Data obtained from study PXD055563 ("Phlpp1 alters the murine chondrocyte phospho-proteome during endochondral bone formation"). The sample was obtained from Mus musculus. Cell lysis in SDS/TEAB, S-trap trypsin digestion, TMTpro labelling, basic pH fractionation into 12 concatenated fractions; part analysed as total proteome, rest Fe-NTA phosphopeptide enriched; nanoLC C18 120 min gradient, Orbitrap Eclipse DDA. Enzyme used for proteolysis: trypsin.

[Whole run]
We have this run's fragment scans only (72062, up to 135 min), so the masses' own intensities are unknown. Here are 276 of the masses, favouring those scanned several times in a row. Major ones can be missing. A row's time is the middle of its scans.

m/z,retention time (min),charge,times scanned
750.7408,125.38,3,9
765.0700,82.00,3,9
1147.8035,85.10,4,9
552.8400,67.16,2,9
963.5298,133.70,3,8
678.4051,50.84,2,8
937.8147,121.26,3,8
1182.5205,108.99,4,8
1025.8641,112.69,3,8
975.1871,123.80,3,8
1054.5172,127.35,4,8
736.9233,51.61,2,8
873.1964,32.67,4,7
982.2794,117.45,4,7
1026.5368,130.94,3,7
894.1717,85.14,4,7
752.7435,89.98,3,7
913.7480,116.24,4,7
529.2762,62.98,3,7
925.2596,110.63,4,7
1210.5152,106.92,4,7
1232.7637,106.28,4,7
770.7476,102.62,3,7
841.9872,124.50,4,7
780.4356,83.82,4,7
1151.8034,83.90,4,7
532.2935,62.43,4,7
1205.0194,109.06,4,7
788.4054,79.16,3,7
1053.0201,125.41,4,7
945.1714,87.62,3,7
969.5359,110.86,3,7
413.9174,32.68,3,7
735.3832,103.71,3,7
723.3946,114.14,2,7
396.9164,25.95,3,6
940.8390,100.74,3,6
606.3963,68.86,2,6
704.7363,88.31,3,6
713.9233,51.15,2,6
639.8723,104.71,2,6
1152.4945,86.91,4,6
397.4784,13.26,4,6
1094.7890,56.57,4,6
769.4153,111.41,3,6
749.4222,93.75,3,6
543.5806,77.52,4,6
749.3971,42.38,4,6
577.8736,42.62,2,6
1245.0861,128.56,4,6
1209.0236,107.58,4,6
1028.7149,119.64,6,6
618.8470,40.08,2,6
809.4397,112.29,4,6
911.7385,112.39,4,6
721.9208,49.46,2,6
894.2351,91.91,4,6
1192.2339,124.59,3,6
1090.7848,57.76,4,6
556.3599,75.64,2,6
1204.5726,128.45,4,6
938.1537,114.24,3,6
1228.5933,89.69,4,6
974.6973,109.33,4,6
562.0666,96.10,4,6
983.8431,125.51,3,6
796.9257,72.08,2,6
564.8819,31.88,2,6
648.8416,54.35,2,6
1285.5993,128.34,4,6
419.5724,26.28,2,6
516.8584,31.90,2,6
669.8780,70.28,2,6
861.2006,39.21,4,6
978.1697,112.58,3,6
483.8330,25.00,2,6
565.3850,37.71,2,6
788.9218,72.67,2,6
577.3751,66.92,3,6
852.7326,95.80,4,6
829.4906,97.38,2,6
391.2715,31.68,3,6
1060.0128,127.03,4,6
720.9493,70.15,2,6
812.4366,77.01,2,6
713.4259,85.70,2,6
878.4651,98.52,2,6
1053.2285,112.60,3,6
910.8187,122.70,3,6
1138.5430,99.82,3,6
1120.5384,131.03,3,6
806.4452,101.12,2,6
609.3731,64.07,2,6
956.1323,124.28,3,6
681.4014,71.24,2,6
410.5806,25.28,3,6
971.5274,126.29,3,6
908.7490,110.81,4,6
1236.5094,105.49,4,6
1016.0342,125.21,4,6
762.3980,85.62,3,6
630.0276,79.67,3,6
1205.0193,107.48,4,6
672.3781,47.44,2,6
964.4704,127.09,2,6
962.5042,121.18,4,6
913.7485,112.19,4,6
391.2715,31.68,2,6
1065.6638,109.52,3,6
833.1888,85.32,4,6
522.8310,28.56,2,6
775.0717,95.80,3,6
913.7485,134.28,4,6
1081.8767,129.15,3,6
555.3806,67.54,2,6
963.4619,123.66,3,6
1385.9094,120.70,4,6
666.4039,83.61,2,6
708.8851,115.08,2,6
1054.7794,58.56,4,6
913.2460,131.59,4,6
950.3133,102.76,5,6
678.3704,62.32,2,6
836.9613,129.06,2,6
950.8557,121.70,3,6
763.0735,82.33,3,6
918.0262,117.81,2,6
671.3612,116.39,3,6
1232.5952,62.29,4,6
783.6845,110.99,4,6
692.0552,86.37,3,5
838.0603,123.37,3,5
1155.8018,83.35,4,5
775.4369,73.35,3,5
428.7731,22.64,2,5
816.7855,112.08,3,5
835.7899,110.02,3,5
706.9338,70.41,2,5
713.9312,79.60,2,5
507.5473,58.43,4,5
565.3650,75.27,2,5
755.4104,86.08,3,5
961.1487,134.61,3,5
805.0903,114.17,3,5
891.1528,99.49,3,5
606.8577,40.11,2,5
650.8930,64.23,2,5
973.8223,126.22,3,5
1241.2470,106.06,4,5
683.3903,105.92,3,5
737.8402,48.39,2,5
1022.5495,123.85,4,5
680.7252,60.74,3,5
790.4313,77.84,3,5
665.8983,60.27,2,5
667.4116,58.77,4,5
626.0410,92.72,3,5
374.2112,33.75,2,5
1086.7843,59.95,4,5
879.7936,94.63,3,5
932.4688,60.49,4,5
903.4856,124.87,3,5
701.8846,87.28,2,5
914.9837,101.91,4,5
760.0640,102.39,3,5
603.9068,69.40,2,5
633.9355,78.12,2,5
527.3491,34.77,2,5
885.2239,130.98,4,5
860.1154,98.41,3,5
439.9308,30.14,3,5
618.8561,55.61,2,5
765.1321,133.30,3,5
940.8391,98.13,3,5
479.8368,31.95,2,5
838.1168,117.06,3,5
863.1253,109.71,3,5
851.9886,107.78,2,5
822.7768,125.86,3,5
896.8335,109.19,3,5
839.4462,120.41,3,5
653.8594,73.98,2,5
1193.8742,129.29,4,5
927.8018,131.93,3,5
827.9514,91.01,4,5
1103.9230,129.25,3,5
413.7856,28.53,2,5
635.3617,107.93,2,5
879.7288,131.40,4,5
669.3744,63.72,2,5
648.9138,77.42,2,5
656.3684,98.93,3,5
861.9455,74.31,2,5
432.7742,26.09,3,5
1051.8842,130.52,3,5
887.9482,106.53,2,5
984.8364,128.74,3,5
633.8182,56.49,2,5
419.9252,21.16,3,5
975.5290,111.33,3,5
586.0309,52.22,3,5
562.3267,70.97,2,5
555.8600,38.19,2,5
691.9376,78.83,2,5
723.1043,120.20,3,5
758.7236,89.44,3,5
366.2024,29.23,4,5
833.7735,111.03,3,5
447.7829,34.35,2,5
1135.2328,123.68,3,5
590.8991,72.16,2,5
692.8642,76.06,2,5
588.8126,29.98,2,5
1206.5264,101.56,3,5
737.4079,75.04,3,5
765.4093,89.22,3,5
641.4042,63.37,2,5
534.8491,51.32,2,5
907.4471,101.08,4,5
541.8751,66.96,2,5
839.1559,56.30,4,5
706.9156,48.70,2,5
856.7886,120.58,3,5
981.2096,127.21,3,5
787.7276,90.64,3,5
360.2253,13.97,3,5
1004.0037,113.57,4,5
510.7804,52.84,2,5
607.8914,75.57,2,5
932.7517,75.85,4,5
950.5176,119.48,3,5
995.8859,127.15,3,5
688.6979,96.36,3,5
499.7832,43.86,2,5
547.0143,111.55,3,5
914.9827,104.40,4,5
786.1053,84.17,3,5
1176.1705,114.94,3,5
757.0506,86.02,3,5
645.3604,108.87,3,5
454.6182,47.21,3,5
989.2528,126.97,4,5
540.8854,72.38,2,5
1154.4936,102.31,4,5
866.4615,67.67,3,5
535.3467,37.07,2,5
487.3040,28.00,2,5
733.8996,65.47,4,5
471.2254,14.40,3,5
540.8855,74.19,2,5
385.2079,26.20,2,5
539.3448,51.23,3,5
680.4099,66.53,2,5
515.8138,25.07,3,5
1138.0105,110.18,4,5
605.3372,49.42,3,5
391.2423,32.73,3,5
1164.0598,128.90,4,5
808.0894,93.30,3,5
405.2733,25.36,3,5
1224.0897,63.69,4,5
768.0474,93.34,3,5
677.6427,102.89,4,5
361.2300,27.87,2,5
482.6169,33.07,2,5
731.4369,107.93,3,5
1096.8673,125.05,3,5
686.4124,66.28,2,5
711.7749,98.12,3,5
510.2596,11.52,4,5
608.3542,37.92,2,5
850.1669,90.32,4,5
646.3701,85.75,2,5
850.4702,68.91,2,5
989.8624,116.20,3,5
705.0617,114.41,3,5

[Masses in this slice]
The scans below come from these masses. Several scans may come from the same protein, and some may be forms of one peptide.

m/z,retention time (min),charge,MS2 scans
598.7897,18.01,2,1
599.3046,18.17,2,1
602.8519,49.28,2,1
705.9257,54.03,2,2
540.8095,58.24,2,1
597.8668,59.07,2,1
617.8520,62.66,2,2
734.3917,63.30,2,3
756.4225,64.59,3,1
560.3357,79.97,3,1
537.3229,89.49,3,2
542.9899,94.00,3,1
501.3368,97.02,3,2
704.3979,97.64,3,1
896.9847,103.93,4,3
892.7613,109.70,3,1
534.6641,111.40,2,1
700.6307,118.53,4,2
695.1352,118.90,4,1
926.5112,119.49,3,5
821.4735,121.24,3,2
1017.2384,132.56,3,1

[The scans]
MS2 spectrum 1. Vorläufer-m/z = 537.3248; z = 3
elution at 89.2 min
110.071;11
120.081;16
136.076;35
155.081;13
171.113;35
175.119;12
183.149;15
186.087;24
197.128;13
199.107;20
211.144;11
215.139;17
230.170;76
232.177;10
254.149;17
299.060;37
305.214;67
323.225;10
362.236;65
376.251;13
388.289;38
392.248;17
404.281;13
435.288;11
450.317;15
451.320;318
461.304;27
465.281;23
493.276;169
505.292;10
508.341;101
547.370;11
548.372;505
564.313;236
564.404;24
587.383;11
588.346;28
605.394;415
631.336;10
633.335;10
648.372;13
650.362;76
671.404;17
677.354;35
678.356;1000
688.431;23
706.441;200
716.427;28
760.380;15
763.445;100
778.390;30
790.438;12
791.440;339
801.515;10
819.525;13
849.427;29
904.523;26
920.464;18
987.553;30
Suggested sequence: [TMTpro]-GMANLLTGPK[TMTpro]
P(correct): 0.99
Source protein: Synaptic vesicle membrane protein VAT-1 homolog (Vat1, Q62465)
Assigned peaks:
451.320: y1+
548.372: y2+
605.394: y3+
706.441: y4+
819.525: y5+
362.236: b1+
493.276: b2+
564.313: b3+
678.356: b4+
791.440: b5+
904.523: b6+
587.383: y3-H2O+
688.431: y4-H2O+
801.515: y5-H2O+
987.553: b7-H2O+
465.281: a2+
650.362: a4+
763.445: a5+
155.081: internal GP
186.087: internal AN
197.128: internal LT-H2O
215.139: internal LT
305.214: whole tag

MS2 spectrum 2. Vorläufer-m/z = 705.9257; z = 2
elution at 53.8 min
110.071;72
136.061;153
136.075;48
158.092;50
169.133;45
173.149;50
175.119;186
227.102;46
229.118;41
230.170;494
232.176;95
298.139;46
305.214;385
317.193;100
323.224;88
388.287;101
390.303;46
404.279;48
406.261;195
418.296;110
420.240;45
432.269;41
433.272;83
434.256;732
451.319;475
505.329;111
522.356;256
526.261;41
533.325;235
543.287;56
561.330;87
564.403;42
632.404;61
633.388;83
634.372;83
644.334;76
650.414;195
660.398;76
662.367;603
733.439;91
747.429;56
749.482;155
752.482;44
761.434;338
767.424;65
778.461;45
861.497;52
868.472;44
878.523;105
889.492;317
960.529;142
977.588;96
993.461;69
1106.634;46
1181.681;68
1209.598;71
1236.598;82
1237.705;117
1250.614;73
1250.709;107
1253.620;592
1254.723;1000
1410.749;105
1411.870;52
Suggested sequence: [TMTpro]-EVEVQAK[TMTpro]
P(correct): 0.99
Source protein: pre-rRNA 2'-O-ribose RNA methyltransferase FTSJ3 (Ftsj3, Q9DBE9)
Assigned peaks:
451.319: y1+
522.356: y2+
650.414: y3+
749.482: y4+
878.523: y5+
977.588: y6+
434.256: b1+
533.325: b2+
662.367: b3+
761.434: b4+
889.492: b5+
960.529: b6+
632.404: y3-H2O+
633.388: y3-NH3+
861.497: y5-NH3+
406.261: a1+
505.329: a2+
634.372: a3+
733.439: a4+
229.118: internal VE
305.214: whole tag

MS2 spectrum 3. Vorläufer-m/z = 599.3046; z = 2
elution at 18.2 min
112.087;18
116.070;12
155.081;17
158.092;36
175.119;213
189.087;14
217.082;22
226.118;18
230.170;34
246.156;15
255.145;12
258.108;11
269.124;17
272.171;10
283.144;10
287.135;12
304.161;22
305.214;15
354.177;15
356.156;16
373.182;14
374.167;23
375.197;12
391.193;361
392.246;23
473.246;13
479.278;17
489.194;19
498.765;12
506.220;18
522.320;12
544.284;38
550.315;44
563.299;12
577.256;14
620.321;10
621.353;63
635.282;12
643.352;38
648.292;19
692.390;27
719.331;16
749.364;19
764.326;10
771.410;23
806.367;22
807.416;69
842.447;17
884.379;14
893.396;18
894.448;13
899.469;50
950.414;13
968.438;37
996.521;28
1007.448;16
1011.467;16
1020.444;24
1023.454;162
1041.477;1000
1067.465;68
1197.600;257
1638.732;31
Suggested sequence: [TMTpro]-SSAAADSER
P(correct): 0.99
Source protein: G patch domain-containing protein 8 (Gpatch8, A2A6A1)
Assigned peaks:
175.119: y1+
304.161: y2+
391.193: y3+
506.220: y4+
577.256: y5+
648.292: y6+
719.331: y7+
806.367: y8+
392.246: b1+
479.278: b2+
550.315: b3+
621.353: b4+
692.390: b5+
807.416: b6+
894.448: b7+
158.092: y1-NH3+
287.135: y2-NH3+
373.182: y3-H2O+
374.167: y3-NH3+
489.194: y4-NH3+
522.320: a3+
1197.600: precursor+
258.108: internal AAD
112.087: immonium R-NH3
305.214: whole tag

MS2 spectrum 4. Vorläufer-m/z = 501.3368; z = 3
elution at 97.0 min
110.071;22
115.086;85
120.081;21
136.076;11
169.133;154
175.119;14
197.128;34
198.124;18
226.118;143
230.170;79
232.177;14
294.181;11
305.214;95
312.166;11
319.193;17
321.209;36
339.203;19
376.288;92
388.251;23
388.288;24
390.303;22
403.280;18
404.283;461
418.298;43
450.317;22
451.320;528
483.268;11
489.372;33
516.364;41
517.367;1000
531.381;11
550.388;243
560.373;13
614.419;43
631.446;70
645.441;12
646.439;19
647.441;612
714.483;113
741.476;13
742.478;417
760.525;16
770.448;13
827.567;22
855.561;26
Suggested sequence: [TMTpro]-VLPQIPVK[TMTpro]
P(correct): 0.99
Source protein: N-acetylglucosamine-6-phosphate deacetylase (Amdhd2, Q8JZV7)
Assigned peaks:
451.320: y1+
550.388: y2+
647.441: y3+
760.525: y4+
404.283: b1+
517.367: b2+
614.419: b3+
742.478: b4+
855.561: b5+
376.288: a1+
489.372: a2+
714.483: a4+
827.567: a5+
169.133: internal PV-CO
197.128: internal PV
198.124: internal PQ-CO
226.118: internal PQ
339.203: internal LPQ
305.214: whole tag

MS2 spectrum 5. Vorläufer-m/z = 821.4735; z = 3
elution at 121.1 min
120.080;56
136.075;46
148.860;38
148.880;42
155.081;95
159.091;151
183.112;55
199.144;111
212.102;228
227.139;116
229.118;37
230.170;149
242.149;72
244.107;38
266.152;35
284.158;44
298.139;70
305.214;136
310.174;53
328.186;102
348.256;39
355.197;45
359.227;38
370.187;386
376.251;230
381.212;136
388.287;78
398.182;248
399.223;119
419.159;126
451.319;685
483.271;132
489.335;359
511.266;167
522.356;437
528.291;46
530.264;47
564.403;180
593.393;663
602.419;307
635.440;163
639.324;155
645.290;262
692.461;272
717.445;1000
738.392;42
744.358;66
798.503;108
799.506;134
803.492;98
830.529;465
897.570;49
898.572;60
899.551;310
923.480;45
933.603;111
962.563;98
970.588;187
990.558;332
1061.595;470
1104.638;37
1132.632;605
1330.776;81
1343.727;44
Suggested sequence: [TMTpro]-ALLDLC[Carbamidomethyl]AAPGGWLQVAAK[TMTpro]
P(correct): 0.99
Source protein: pre-rRNA 2'-O-ribose RNA methyltransferase FTSJ3 (Ftsj3, Q9DBE9)
Assigned peaks:
451.319: y1+
522.356: y2+
593.393: y3+
692.461: y4+
933.603: y6+
1330.776: y10+
376.251: b1+
489.335: b2+
602.419: b3+
717.445: b4+
830.529: b5+
990.558: b6+
1061.595: b7+
1132.632: b8+
1343.727: b11+
803.492: y5-NH3+
348.256: a1+
962.563: a6+
1104.638: a8+
155.081: internal PG
212.102: internal PGG
229.118: internal LD
242.149: internal LQ
244.107: internal GW
398.182: internal PGGW
511.266: internal PGGWL
639.324: internal PGGWLQ
159.091: immonium W
305.214: whole tag

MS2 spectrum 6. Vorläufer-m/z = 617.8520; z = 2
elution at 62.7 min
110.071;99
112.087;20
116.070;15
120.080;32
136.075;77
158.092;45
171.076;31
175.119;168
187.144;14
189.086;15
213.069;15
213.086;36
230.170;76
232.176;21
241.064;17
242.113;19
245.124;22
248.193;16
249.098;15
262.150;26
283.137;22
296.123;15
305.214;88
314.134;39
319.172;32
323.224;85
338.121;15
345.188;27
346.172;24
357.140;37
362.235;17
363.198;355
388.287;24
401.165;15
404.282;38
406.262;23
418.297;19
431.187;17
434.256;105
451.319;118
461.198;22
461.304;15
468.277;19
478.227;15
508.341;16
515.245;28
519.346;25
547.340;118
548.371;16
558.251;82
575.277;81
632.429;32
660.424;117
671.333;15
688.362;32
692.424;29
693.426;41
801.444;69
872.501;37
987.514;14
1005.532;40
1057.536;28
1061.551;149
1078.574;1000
Suggested sequence: [TMTpro]-ELLPDTSR
P(correct): 0.99
Source protein: Nuclear cap-binding protein subunit 3 (Ncbp3, Q8BZR9)
Assigned peaks:
175.119: y1+
262.150: y2+
363.198: y3+
478.227: y4+
575.277: y5+
688.362: y6+
801.444: y7+
434.256: b1+
547.340: b2+
660.424: b3+
872.501: b5+
158.092: y1-NH3+
245.124: y2-NH3+
345.188: y3-H2O+
346.172: y3-NH3+
461.198: y4-NH3+
558.251: y5-NH3+
671.333: y6-NH3+
406.262: a1+
519.346: a2+
632.429: a3+
296.123: internal PDT-H2O
314.134: internal PDT
401.165: internal PDTS
112.087: immonium R-NH3
305.214: whole tag

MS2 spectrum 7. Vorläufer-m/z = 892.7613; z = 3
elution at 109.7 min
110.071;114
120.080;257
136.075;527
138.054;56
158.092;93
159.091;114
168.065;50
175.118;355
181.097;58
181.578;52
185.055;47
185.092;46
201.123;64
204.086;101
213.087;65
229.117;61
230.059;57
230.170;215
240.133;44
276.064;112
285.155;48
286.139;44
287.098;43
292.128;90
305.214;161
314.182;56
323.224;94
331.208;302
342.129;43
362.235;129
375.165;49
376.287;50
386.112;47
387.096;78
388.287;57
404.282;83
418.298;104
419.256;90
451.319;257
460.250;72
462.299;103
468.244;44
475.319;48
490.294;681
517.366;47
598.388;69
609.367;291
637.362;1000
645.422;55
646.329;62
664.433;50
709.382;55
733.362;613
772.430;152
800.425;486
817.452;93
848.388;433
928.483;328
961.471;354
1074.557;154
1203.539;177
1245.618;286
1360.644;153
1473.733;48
Suggested sequence: [TMTpro]-GQFYQC[Carbamidomethyl]DLDGNLLDSWEGVR
P(correct): 0.99
Source protein: WD repeat-containing protein 26 (Wdr26, A0A494BB75)
Assigned peaks:
175.118: y1+
331.208: y3+
460.250: y4+
646.329: y5+
733.362: y6+
848.388: y7+
961.471: y8+
1074.557: y9+
1245.618: y11+
1360.644: y12+
1473.733: y13+
362.235: b1+
490.294: b2+
637.362: b3+
800.425: b4+
928.483: b5+
1203.539: b7+
158.092: y1-NH3+
314.182: y3-NH3+
462.299: a2+
609.367: a3+
772.430: a4+
201.123: internal DL-CO
229.117: internal DL
276.064: internal C[Carbamidomethyl]D
285.155: internal GNL
286.139: internal LDG
287.098: internal DGN
292.128: internal YQ
120.080: immonium F
136.075: immonium Y
159.091: immonium W
305.214: whole tag

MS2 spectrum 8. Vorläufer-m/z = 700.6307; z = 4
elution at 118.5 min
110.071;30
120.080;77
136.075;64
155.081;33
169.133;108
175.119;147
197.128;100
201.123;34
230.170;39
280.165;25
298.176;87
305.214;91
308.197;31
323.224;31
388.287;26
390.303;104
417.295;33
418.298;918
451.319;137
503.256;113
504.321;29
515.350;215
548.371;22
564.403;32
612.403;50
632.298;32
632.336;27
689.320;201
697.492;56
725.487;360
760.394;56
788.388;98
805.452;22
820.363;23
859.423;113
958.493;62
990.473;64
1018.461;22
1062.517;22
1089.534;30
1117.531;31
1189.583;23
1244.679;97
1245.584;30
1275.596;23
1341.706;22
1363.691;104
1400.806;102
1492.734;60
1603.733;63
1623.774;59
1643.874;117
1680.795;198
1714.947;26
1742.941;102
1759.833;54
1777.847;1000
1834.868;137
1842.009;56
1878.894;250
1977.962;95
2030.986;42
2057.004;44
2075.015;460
Suggested sequence: [TMTpro]-LPPLPVTPGMEGAGVVVAVGEGVGDR and a sodium ion in place of a proton (+21.982 Da), position not fixed by the fragments
P(correct): 0.90
Source protein: Synaptic vesicle membrane protein VAT-1 homolog (Vat1, Q62465)
Assigned peaks:
175.119: y1+
503.256: y5+
632.298: y6+
689.320: y7+
788.388: y8+
859.423: y9+
958.493: y10+
1341.706: y15+
1492.734: y16+
1623.774: y17+
1680.795: y18+
1777.847: y19+
1878.894: y20+
1977.962: y21+
2075.015: y22+
418.298: b1+
515.350: b2+
612.403: b3+
725.487: b4+
1643.874: b14+
1742.941: b15+
1842.009: b16+
1759.833: y19-H2O+
2057.004: y22-H2O+
390.303: a1+
697.492: a4+
1714.947: a15+
155.081: internal PG
169.133: internal PV-CO
197.128: internal PV
201.123: internal VT
280.165: internal PVT-H2O
298.176: internal PVT
308.197: internal PPL
504.321: internal PPLPV
305.214: whole tag

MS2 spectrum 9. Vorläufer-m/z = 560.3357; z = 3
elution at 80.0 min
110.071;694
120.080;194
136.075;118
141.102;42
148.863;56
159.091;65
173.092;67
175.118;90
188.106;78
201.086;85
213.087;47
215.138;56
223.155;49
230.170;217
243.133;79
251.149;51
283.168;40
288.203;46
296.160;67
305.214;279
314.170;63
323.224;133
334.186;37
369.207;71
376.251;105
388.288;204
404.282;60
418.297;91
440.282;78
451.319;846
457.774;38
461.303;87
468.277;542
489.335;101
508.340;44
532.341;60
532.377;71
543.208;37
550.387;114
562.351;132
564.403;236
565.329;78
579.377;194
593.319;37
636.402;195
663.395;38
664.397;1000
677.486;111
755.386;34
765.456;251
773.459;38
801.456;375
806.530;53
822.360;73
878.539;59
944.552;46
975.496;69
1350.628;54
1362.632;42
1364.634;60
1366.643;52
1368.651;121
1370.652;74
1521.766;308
Suggested sequence: [TMTpro]-YPVHLWQK[TMTpro]
P(correct): 0.99
Source protein: Large ribosomal subunit protein bL28m (Mrpl28, Q9D1B9)
Assigned peaks:
451.319: y1+
579.377: y2+
765.456: y3+
878.539: y4+
468.277: b1+
565.329: b2+
664.397: b3+
801.456: b4+
457.774: b5++
562.351: y2-NH3+
440.282: a1+
636.402: a3+
773.459: a4+
223.155: internal HL-CO
251.149: internal HL
334.186: internal PVH
110.071: immonium H
136.075: immonium Y
159.091: immonium W
305.214: whole tag

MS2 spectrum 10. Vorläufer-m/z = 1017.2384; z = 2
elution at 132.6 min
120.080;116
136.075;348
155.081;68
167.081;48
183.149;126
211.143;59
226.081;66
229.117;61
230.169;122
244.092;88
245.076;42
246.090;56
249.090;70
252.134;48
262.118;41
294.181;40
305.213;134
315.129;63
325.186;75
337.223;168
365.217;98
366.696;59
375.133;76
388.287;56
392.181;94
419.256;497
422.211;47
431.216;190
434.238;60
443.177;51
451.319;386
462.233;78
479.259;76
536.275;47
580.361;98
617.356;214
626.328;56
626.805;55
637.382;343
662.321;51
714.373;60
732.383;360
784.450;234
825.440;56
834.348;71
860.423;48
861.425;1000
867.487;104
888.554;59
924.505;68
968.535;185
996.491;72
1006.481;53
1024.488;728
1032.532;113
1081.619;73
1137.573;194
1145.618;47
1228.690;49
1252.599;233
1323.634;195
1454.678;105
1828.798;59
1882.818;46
Suggested sequence: none found

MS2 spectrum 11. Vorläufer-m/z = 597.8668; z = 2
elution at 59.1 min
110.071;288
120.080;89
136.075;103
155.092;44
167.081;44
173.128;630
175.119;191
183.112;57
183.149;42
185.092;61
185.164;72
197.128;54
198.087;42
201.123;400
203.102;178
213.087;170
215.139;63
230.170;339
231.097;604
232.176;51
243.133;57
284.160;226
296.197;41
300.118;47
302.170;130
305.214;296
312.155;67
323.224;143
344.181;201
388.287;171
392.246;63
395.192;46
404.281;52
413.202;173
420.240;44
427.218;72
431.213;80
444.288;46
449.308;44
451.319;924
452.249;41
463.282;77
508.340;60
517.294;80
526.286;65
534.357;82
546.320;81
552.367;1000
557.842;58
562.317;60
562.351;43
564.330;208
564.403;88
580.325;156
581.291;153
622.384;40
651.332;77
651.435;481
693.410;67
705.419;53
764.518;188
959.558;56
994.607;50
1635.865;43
Suggested sequence: TVTELVTK[TMTpro]
P(correct): 0.99
Source protein: pre-rRNA 2'-O-ribose RNA methyltransferase FTSJ3 (Ftsj3, Q9DBE9)
Assigned peaks:
451.319: y1+
552.367: y2+
651.435: y3+
764.518: y4+
994.607: y6+
201.123: b2+
302.170: b3+
431.213: b4+
534.357: y2-H2O+
183.112: b2-H2O+
284.160: b3-H2O+
413.202: b4-H2O+
526.286: b5-H2O+
173.128: a2+
203.102: internal TE-CO
213.087: internal TE-H2O
215.139: internal EL-CO
231.097: internal TE
243.133: internal EL
344.181: internal TEL
305.214: whole tag

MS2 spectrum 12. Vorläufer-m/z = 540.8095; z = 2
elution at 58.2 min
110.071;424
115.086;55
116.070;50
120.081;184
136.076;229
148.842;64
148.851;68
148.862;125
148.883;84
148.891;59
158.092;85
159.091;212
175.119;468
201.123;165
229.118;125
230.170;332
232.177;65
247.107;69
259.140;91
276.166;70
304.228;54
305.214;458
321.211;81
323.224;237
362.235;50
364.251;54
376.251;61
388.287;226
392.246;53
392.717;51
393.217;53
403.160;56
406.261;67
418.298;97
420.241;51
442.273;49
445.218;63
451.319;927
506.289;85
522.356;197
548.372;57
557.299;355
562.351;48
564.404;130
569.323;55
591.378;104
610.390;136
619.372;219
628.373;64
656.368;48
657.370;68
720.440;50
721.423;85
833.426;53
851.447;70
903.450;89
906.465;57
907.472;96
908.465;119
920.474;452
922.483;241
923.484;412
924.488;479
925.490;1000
Suggested sequence: [TMTpro]-SGGLWTR
P(correct): 0.90
Source protein: Nuclear cap-binding protein subunit 3 (Ncbp3, Q8BZR9)
Assigned peaks:
175.119: y1+
276.166: y2+
392.246: b1+
506.289: b3+
619.372: b4+
158.092: y1-NH3+
259.140: y2-NH3+
445.218: y3-NH3+
364.251: a1+
591.378: a4+
159.091: immonium W
305.214: whole tag

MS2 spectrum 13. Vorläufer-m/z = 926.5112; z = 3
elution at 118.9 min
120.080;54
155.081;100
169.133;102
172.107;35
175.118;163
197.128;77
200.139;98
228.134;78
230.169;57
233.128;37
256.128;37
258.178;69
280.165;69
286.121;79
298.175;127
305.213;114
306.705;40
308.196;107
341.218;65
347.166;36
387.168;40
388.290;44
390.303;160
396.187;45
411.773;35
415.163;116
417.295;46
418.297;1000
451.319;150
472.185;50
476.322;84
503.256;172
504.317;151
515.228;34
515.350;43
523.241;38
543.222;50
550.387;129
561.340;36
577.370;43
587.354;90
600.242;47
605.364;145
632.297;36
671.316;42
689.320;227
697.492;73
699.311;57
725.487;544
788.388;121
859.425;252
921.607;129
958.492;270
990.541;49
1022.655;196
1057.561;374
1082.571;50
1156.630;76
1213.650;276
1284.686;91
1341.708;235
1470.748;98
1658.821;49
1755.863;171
Against scan 8, the neutral mass is about 21.98 Da lighter. The peaks in common include scan 8's y1+, y5+, y6+, y7+, y8+, y9+, y10+ and y15+. Moved by the same mass: scan 8's y16+ to 1470.748, y18+ to 1658.821, y19+ to 1755.863.
Suggested sequence: [TMTpro]-LPPLPVTPGMEGAGVVVAVGEGVGDR
P(correct): 0.99
Source protein: Synaptic vesicle membrane protein VAT-1 homolog (Vat1, Q62465)
Assigned peaks:
175.118: y1+
347.166: y3+
503.256: y5+
632.297: y6+
689.320: y7+
788.388: y8+
859.425: y9+
958.492: y10+
1057.561: y11+
1156.630: y12+
1213.650: y13+
1284.686: y14+
1341.708: y15+
1470.748: y16+
1658.821: y18+
1755.863: y19+
418.297: b1+
515.350: b2+
725.487: b4+
921.607: b6+
1022.655: b7+
390.303: a1+
697.492: a4+
155.081: internal PG
169.133: internal PV-CO
197.128: internal PV
228.134: internal AGV
256.128: internal TPG
280.165: internal PVT-H2O
286.121: internal PGM
298.175: internal PVT
308.196: internal PPL
387.168: internal TPGM
415.163: internal PGME
472.185: internal PGMEG
504.317: internal PPLPV
543.222: internal PGMEGA
605.364: internal PPLPVT
305.213: whole tag

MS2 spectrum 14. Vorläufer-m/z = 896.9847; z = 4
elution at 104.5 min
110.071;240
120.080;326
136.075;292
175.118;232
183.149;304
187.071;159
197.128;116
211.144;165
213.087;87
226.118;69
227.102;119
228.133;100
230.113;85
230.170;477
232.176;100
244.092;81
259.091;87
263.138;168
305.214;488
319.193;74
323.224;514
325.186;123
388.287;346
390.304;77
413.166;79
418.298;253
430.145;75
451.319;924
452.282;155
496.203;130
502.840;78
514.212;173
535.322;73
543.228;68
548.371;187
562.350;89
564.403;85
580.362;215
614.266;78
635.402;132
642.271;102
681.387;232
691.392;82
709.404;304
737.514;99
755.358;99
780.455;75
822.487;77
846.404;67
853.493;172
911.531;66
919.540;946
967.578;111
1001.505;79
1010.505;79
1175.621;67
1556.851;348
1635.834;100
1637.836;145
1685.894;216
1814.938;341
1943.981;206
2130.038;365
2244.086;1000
Suggested sequence: [TMTpro]-FTQVDDNK[TMTpro]EEEGENPLLVPLEEK[TMTpro]
P(correct): 0.99
Source protein: pre-rRNA 2'-O-ribose RNA methyltransferase FTSJ3 (Ftsj3, Q9DBE9)
Assigned peaks:
451.319: y1+
580.362: y2+
709.404: y3+
822.487: y4+
919.540: y5+
452.282: b1+
681.387: b3+
780.455: b4+
1010.505: b6+
1556.851: b8+
1685.894: b9+
1814.938: b10+
1943.981: b11+
2130.038: b13+
2244.086: b14+
562.350: y2-H2O+
691.392: y3-H2O+
535.322: b2-H2O+
183.149: internal PL-CO
187.071: internal EG
197.128: internal VP
211.144: internal PL
228.133: internal QV
230.113: internal TQ
244.092: internal EN
259.091: internal EE
325.186: internal NPL
120.080: immonium F
305.214: whole tag

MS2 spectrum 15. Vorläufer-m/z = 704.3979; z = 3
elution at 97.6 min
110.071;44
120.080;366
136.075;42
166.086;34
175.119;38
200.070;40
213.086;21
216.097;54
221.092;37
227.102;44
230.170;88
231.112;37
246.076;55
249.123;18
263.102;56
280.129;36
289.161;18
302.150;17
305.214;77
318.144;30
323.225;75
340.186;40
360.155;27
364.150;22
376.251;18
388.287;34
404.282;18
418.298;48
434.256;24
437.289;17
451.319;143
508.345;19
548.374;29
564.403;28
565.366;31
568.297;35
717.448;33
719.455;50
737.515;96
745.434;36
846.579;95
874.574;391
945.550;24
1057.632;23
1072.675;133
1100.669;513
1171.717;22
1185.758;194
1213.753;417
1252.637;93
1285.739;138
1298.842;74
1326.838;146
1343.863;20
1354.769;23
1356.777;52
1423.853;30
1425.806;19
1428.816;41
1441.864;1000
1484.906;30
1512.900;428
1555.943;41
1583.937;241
Suggested sequence: [TMTpro]-K[TMTpro]HPELIDAAFTNF
P(correct): 0.99
Source protein: Protein O-glucosyltransferase 2 (Poglut2, Q9JHP7)
Assigned peaks:
166.086: y1+
280.129: y2+
737.515: b1+
874.574: b2+
1100.669: b4+
1213.753: b5+
1326.838: b6+
1441.864: b7+
1512.900: b8+
1583.937: b9+
263.102: y2-NH3+
364.150: y3-NH3+
1423.853: b7-H2O+
846.579: a2+
1072.675: a4+
1185.758: a5+
1298.842: a6+
1484.906: a8+
1555.943: a9+
216.097: internal TN
227.102: internal PE
231.112: internal FT-H2O
249.123: internal FT
340.186: internal PEL
568.297: internal PELID
110.071: immonium H
120.080: immonium F
305.214: whole tag

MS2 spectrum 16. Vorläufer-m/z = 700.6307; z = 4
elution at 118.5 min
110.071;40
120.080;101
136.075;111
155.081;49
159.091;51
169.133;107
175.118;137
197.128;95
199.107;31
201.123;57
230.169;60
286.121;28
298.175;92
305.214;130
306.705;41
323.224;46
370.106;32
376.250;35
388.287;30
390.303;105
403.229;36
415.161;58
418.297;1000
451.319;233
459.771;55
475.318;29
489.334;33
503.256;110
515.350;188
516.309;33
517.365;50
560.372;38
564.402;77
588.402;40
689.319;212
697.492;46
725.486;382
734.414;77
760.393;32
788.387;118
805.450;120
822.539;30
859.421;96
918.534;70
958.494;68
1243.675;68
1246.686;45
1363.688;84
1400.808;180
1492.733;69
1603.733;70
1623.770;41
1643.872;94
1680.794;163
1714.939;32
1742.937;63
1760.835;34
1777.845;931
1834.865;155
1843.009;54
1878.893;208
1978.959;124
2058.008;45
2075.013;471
The same precursor as scan 8 and at about the same time. Recurring here: that scan's y9+, y10+, y16+, y17+, y18+, y19+, y20+ and y22+.
Suggested sequence: [TMTpro]-LPPLPVTPGMEGAGVVVAVGEGVGDR, carrying a sodium ion in place of a proton (+21.982 Da) at an undetermined site
P(correct): 0.90
Source protein: Synaptic vesicle membrane protein VAT-1 homolog (Vat1, Q62465)
Assigned peaks:
175.118: y1+
503.256: y5+
689.319: y7+
788.387: y8+
859.421: y9+
958.494: y10+
1492.733: y16+
1623.770: y17+
1680.794: y18+
1777.845: y19+
1878.893: y20+
2075.013: y22+
418.297: b1+
515.350: b2+
725.486: b4+
822.539: b5+
1643.872: b14+
1742.937: b15+
390.303: a1+
697.492: a4+
1714.939: a15+
155.081: internal PG
169.133: internal PV-CO
197.128: internal PV
199.107: internal TP
201.123: internal VT
286.121: internal PGM
298.175: internal PVT
305.214: whole tag

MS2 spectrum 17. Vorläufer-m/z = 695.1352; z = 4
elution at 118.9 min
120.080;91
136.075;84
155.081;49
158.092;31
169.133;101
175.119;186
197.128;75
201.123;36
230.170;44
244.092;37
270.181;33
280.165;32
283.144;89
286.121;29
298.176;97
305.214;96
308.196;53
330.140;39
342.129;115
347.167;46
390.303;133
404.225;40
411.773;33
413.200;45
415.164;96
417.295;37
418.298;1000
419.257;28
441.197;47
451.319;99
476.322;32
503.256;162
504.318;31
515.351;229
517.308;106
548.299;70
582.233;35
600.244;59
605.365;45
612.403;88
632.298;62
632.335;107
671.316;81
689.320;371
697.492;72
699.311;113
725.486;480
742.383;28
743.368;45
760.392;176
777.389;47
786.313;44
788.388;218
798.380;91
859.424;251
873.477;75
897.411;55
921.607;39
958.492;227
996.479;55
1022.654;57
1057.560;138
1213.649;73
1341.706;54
The same neutral mass as scan 13, in a different charge state and at about the same time. Shared peaks include that scan's y6+, y7+, y8+, y9+, y10+, y11+, y13+ and y15+.
Suggested sequence: [TMTpro]-LPPLPVTPGMEGAGVVVAVGEGVGDR
P(correct): 0.99
Source protein: Synaptic vesicle membrane protein VAT-1 homolog (Vat1, Q62465)
Assigned peaks:
175.119: y1+
347.167: y3+
503.256: y5+
632.298: y6+
689.320: y7+
788.388: y8+
859.424: y9+
958.492: y10+
1057.560: y11+
1213.649: y13+
1341.706: y15+
418.298: b1+
515.351: b2+
612.403: b3+
725.486: b4+
921.607: b6+
1022.654: b7+
158.092: y1-NH3+
330.140: y3-NH3+
671.316: y7-H2O+
390.303: a1+
697.492: a4+
155.081: internal PG
169.133: internal PV-CO
197.128: internal PV
201.123: internal VT
244.092: internal GEG
270.181: internal VVA
280.165: internal PVT-H2O
286.121: internal PGM
298.176: internal PVT
308.196: internal PPL
415.164: internal PGME
504.318: internal PPLPV
605.365: internal PPLPVT
305.214: whole tag

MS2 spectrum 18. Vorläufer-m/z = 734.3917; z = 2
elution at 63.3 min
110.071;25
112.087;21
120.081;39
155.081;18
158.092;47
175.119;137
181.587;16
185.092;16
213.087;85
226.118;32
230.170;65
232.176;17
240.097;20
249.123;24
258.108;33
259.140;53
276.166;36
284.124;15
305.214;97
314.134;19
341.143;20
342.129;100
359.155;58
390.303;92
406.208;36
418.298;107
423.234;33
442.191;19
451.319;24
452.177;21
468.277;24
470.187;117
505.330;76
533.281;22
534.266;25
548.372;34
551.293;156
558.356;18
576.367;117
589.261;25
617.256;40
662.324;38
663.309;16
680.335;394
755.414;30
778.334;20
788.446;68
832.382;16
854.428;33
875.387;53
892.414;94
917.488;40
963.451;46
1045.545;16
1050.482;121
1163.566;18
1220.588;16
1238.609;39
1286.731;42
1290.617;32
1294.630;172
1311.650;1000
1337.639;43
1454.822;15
Suggested sequence: [TMTpro]-ISAPDEQFTR
P(correct): 0.99
Source protein: Protein O-glucosyltransferase 2 (Poglut2, Q9JHP7)
Assigned peaks:
175.119: y1+
276.166: y2+
423.234: y3+
551.293: y4+
680.335: y5+
892.414: y7+
963.451: y8+
1050.482: y9+
418.298: b1+
505.330: b2+
576.367: b3+
788.446: b5+
917.488: b6+
1045.545: b7+
158.092: y1-NH3+
259.140: y2-NH3+
406.208: y3-NH3+
533.281: y4-H2O+
534.266: y4-NH3+
662.324: y5-H2O+
663.309: y5-NH3+
778.334: y6-NH3+
875.387: y7-NH3+
558.356: b3-H2O+
390.303: a1+
548.372: a3+
185.092: internal PD-CO
213.087: internal PD
240.097: internal EQ-H2O
249.123: internal FT
258.108: internal EQ
284.124: internal APD
342.129: internal PDE
470.187: internal PDEQ
617.256: internal PDEQF
112.087: immonium R-NH3
120.081: immonium F
305.214: whole tag

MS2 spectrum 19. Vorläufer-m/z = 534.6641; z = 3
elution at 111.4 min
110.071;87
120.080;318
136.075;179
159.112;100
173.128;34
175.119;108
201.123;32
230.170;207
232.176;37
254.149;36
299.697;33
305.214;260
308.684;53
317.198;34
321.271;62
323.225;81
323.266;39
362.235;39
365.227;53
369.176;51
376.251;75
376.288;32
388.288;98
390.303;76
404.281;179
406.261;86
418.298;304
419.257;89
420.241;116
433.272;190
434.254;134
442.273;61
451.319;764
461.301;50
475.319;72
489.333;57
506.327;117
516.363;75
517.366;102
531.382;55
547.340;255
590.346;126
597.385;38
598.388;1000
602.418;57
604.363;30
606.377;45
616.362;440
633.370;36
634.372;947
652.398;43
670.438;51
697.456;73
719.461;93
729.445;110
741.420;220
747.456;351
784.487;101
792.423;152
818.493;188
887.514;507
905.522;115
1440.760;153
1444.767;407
Suggested sequence: [TMTpro]-LESIASVFK[TMTpro]
P(correct): 0.99
Source protein: G patch domain-containing protein 8 (Gpatch8, A2A6A1)
Assigned peaks:
451.319: y1+
598.388: y2+
299.697: y2++
697.456: y3+
784.487: y4+
418.298: b1+
547.340: b2+
634.372: b3+
747.456: b4+
818.493: b5+
905.522: b6+
419.257: y5-H2O++
616.362: b3-H2O+
729.445: b4-H2O+
887.514: b6-H2O+
390.303: a1+
606.377: a3+
719.461: a4+
173.128: internal SI-CO
201.123: internal SI
120.080: immonium F
305.214: whole tag

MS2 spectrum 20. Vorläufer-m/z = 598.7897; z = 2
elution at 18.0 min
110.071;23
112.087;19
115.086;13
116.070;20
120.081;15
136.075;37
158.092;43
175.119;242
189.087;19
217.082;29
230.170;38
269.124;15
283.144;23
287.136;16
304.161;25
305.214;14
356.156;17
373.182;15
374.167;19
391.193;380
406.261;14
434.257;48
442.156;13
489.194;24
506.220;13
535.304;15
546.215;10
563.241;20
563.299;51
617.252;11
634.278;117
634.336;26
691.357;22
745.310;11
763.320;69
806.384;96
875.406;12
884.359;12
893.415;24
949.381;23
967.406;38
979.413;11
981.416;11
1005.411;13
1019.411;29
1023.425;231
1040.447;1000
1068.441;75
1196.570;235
Suggested sequence: [TMTpro]-EEAGDSER
P(correct): 0.99
Source protein: Vacuolar fusion protein MON1 homolog B (Mon1b, Q8BMQ8)
Assigned peaks:
175.119: y1+
304.161: y2+
391.193: y3+
506.220: y4+
563.241: y5+
634.278: y6+
763.320: y7+
434.257: b1+
563.299: b2+
634.336: b3+
691.357: b4+
806.384: b5+
893.415: b6+
158.092: y1-NH3+
287.136: y2-NH3+
373.182: y3-H2O+
374.167: y3-NH3+
489.194: y4-NH3+
546.215: y5-NH3+
617.252: y6-NH3+
745.310: y7-H2O+
875.406: b6-H2O+
406.261: a1+
535.304: a2+
1196.570: precursor+
189.087: internal SE-CO
217.082: internal SE
112.087: immonium R-NH3
305.214: whole tag

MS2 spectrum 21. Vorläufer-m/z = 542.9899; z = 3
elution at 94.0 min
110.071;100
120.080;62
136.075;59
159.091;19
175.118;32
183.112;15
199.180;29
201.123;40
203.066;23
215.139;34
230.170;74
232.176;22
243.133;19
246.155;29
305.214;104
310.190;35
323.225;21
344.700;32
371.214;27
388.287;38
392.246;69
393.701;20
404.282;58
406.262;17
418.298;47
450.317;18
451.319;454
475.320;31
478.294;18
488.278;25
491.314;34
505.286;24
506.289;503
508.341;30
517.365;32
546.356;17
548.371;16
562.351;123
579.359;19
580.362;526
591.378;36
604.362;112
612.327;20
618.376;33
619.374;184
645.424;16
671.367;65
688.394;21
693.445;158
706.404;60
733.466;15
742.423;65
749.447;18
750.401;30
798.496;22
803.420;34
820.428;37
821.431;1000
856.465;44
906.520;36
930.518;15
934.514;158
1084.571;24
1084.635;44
Suggested sequence: [TMTpro]-SNLSDLLEK[TMTpro]
P(correct): 0.99
Source protein: Protein O-glucosyltransferase 2 (Poglut2, Q9JHP7)
Assigned peaks:
451.319: y1+
580.362: y2+
693.445: y3+
392.246: b1+
506.289: b2+
619.374: b3+
706.404: b4+
821.431: b5+
934.514: b6+
562.351: y2-H2O+
488.278: b2-H2O+
688.394: b4-H2O+
803.420: b5-H2O+
478.294: a2+
591.378: a3+
906.520: a6+
183.112: internal LS-H2O
201.123: internal LS
203.066: internal SD
215.139: internal LE-CO
243.133: internal LE
305.214: whole tag

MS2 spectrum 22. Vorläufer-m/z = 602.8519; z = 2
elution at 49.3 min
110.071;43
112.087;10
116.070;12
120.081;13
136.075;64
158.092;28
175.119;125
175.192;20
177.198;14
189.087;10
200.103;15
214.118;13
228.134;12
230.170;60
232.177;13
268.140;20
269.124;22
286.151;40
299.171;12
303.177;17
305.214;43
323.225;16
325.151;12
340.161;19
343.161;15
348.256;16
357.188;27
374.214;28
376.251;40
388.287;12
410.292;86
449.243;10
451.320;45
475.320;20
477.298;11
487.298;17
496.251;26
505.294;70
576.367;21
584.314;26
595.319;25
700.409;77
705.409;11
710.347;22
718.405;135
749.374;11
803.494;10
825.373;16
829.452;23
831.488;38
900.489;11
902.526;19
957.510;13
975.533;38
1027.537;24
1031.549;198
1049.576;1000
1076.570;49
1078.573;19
Suggested sequence: [TMTpro]-AEVNLAQR
P(correct): 0.99
Source protein: Nuclear cap-binding protein subunit 3 (Ncbp3, Q8BZR9)
Assigned peaks:
175.119: y1+
303.177: y2+
374.214: y3+
487.298: y4+
700.409: y6+
829.452: y7+
376.251: b1+
505.294: b2+
718.405: b4+
831.488: b5+
902.526: b6+
158.092: y1-NH3+
286.151: y2-NH3+
357.188: y3-NH3+
584.314: y5-NH3+
348.256: a1+
477.298: a2+
576.367: a3+
803.494: a5+
299.171: internal NLA
325.151: internal EVN-H2O
343.161: internal EVN
112.087: immonium R-NH3
305.214: whole tag

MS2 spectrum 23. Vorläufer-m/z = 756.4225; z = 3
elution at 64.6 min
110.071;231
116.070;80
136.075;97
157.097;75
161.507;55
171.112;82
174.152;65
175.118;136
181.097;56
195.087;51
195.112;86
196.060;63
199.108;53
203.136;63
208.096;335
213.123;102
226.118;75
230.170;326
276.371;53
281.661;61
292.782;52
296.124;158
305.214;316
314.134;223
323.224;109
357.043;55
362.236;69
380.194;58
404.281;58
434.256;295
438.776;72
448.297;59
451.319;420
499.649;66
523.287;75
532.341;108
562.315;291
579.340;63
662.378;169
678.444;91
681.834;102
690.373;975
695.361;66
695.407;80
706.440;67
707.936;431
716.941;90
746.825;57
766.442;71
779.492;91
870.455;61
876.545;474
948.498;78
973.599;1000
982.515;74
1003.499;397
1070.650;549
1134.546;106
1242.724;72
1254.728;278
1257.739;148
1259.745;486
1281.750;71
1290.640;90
Suggested sequence: [TMTpro]-EQQPTDPPPPPTNLK[TMTpro]
P(correct): 0.99
Source protein: pre-rRNA 2'-O-ribose RNA methyltransferase FTSJ3 (Ftsj3, Q9DBE9)
Assigned peaks:
451.319: y1+
678.444: y3+
779.492: y4+
876.545: y5+
438.776: y5++
973.599: y6+
1070.650: y7+
434.256: b1+
562.315: b2+
690.373: b3+
1003.499: b6+
870.455: b5-H2O+
662.378: a3+
171.112: internal PT-CO
181.097: internal PT-H2O
195.112: internal PP
199.108: internal PT
226.118: internal QP
296.124: internal PTD-H2O
314.134: internal PTD
523.287: internal PPTNL
305.214: whole tag

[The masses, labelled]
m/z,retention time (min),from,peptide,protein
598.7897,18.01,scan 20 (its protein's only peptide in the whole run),[TMTpro]-EEAGDSER,Mon1b (rests on one peptide)
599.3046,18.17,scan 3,[TMTpro]-SSAAADSER,Gpatch8
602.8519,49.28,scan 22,[TMTpro]-AEVNLAQR,Ncbp3
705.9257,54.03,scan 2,[TMTpro]-EVEVQAK[TMTpro],Ftsj3
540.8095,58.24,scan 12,[TMTpro]-SGGLWTR,Ncbp3
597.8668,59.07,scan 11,TVTELVTK[TMTpro],Ftsj3
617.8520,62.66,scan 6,[TMTpro]-ELLPDTSR,Ncbp3
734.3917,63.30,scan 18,[TMTpro]-ISAPDEQFTR,Poglut2
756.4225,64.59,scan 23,[TMTpro]-EQQPTDPPPPPTNLK[TMTpro],Ftsj3
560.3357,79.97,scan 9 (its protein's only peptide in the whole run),[TMTpro]-YPVHLWQK[TMTpro],Mrpl28 (rests on one peptide)
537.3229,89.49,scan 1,[TMTpro]-GMANLLTGPK[TMTpro],Vat1
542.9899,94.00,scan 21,[TMTpro]-SNLSDLLEK[TMTpro],Poglut2
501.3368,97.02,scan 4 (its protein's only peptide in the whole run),[TMTpro]-VLPQIPVK[TMTpro],Amdhd2 (rests on one peptide)
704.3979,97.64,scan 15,[TMTpro]-K[TMTpro]HPELIDAAFTNF,Poglut2
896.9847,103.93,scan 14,[TMTpro]-FTQVDDNK[TMTpro]EEEGENPLLVPLEEK[TMTpro],Ftsj3
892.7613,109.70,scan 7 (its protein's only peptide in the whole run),[TMTpro]-GQFYQC[Carbamidomethyl]DLDGNLLDSWEGVR,Wdr26 (rests on one peptide)
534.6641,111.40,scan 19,[TMTpro]-LESIASVFK[TMTpro],Gpatch8
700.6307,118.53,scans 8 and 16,"[TMTpro]-LPPLPVTPGMEGAGVVVAVGEGVGDR, carrying a sodium ion in place of a proton (+21.982 Da) at an undetermined site",Vat1
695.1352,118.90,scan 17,[TMTpro]-LPPLPVTPGMEGAGVVVAVGEGVGDR,Vat1
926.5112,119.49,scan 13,[TMTpro]-LPPLPVTPGMEGAGVVVAVGEGVGDR,Vat1
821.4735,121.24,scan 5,[TMTpro]-ALLDLC[Carbamidomethyl]AAPGGWLQVAAK[TMTpro],Ftsj3
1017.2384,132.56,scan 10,unlabelled,-

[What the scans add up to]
- Scans 1, 8, 13, 16 and 17: 2 peptides of Synaptic vesicle membrane protein VAT-1 homolog (Vat1, Q62465). These scans cover residues 116-141 and 299-308 of its 406 residues.
- Scans 2, 5, 11, 14 and 23: 5 peptides of pre-rRNA 2'-O-ribose RNA methyltransferase FTSJ3 (Ftsj3, Q9DBE9). These scans cover residues 47-64, 219-233, 492-514 and 557-571 of its 838 residues.
- Scans 3 and 19: 2 peptides of G patch domain-containing protein 8 (Gpatch8, A2A6A1). These scans cover residues 312-320 and 716-724 of its 1505 residues.
- Scans 6, 12 and 22: 3 peptides of Nuclear cap-binding protein subunit 3 (Ncbp3, Q8BZR9). These scans cover residues 58-65, 100-107 and 537-543 of its 615 residues.
- Scans 15, 18 and 21: 3 peptides of Protein O-glucosyltransferase 2 (Poglut2, Q9JHP7). These scans cover residues 75-84, 325-337 and 413-421 of its 502 residues.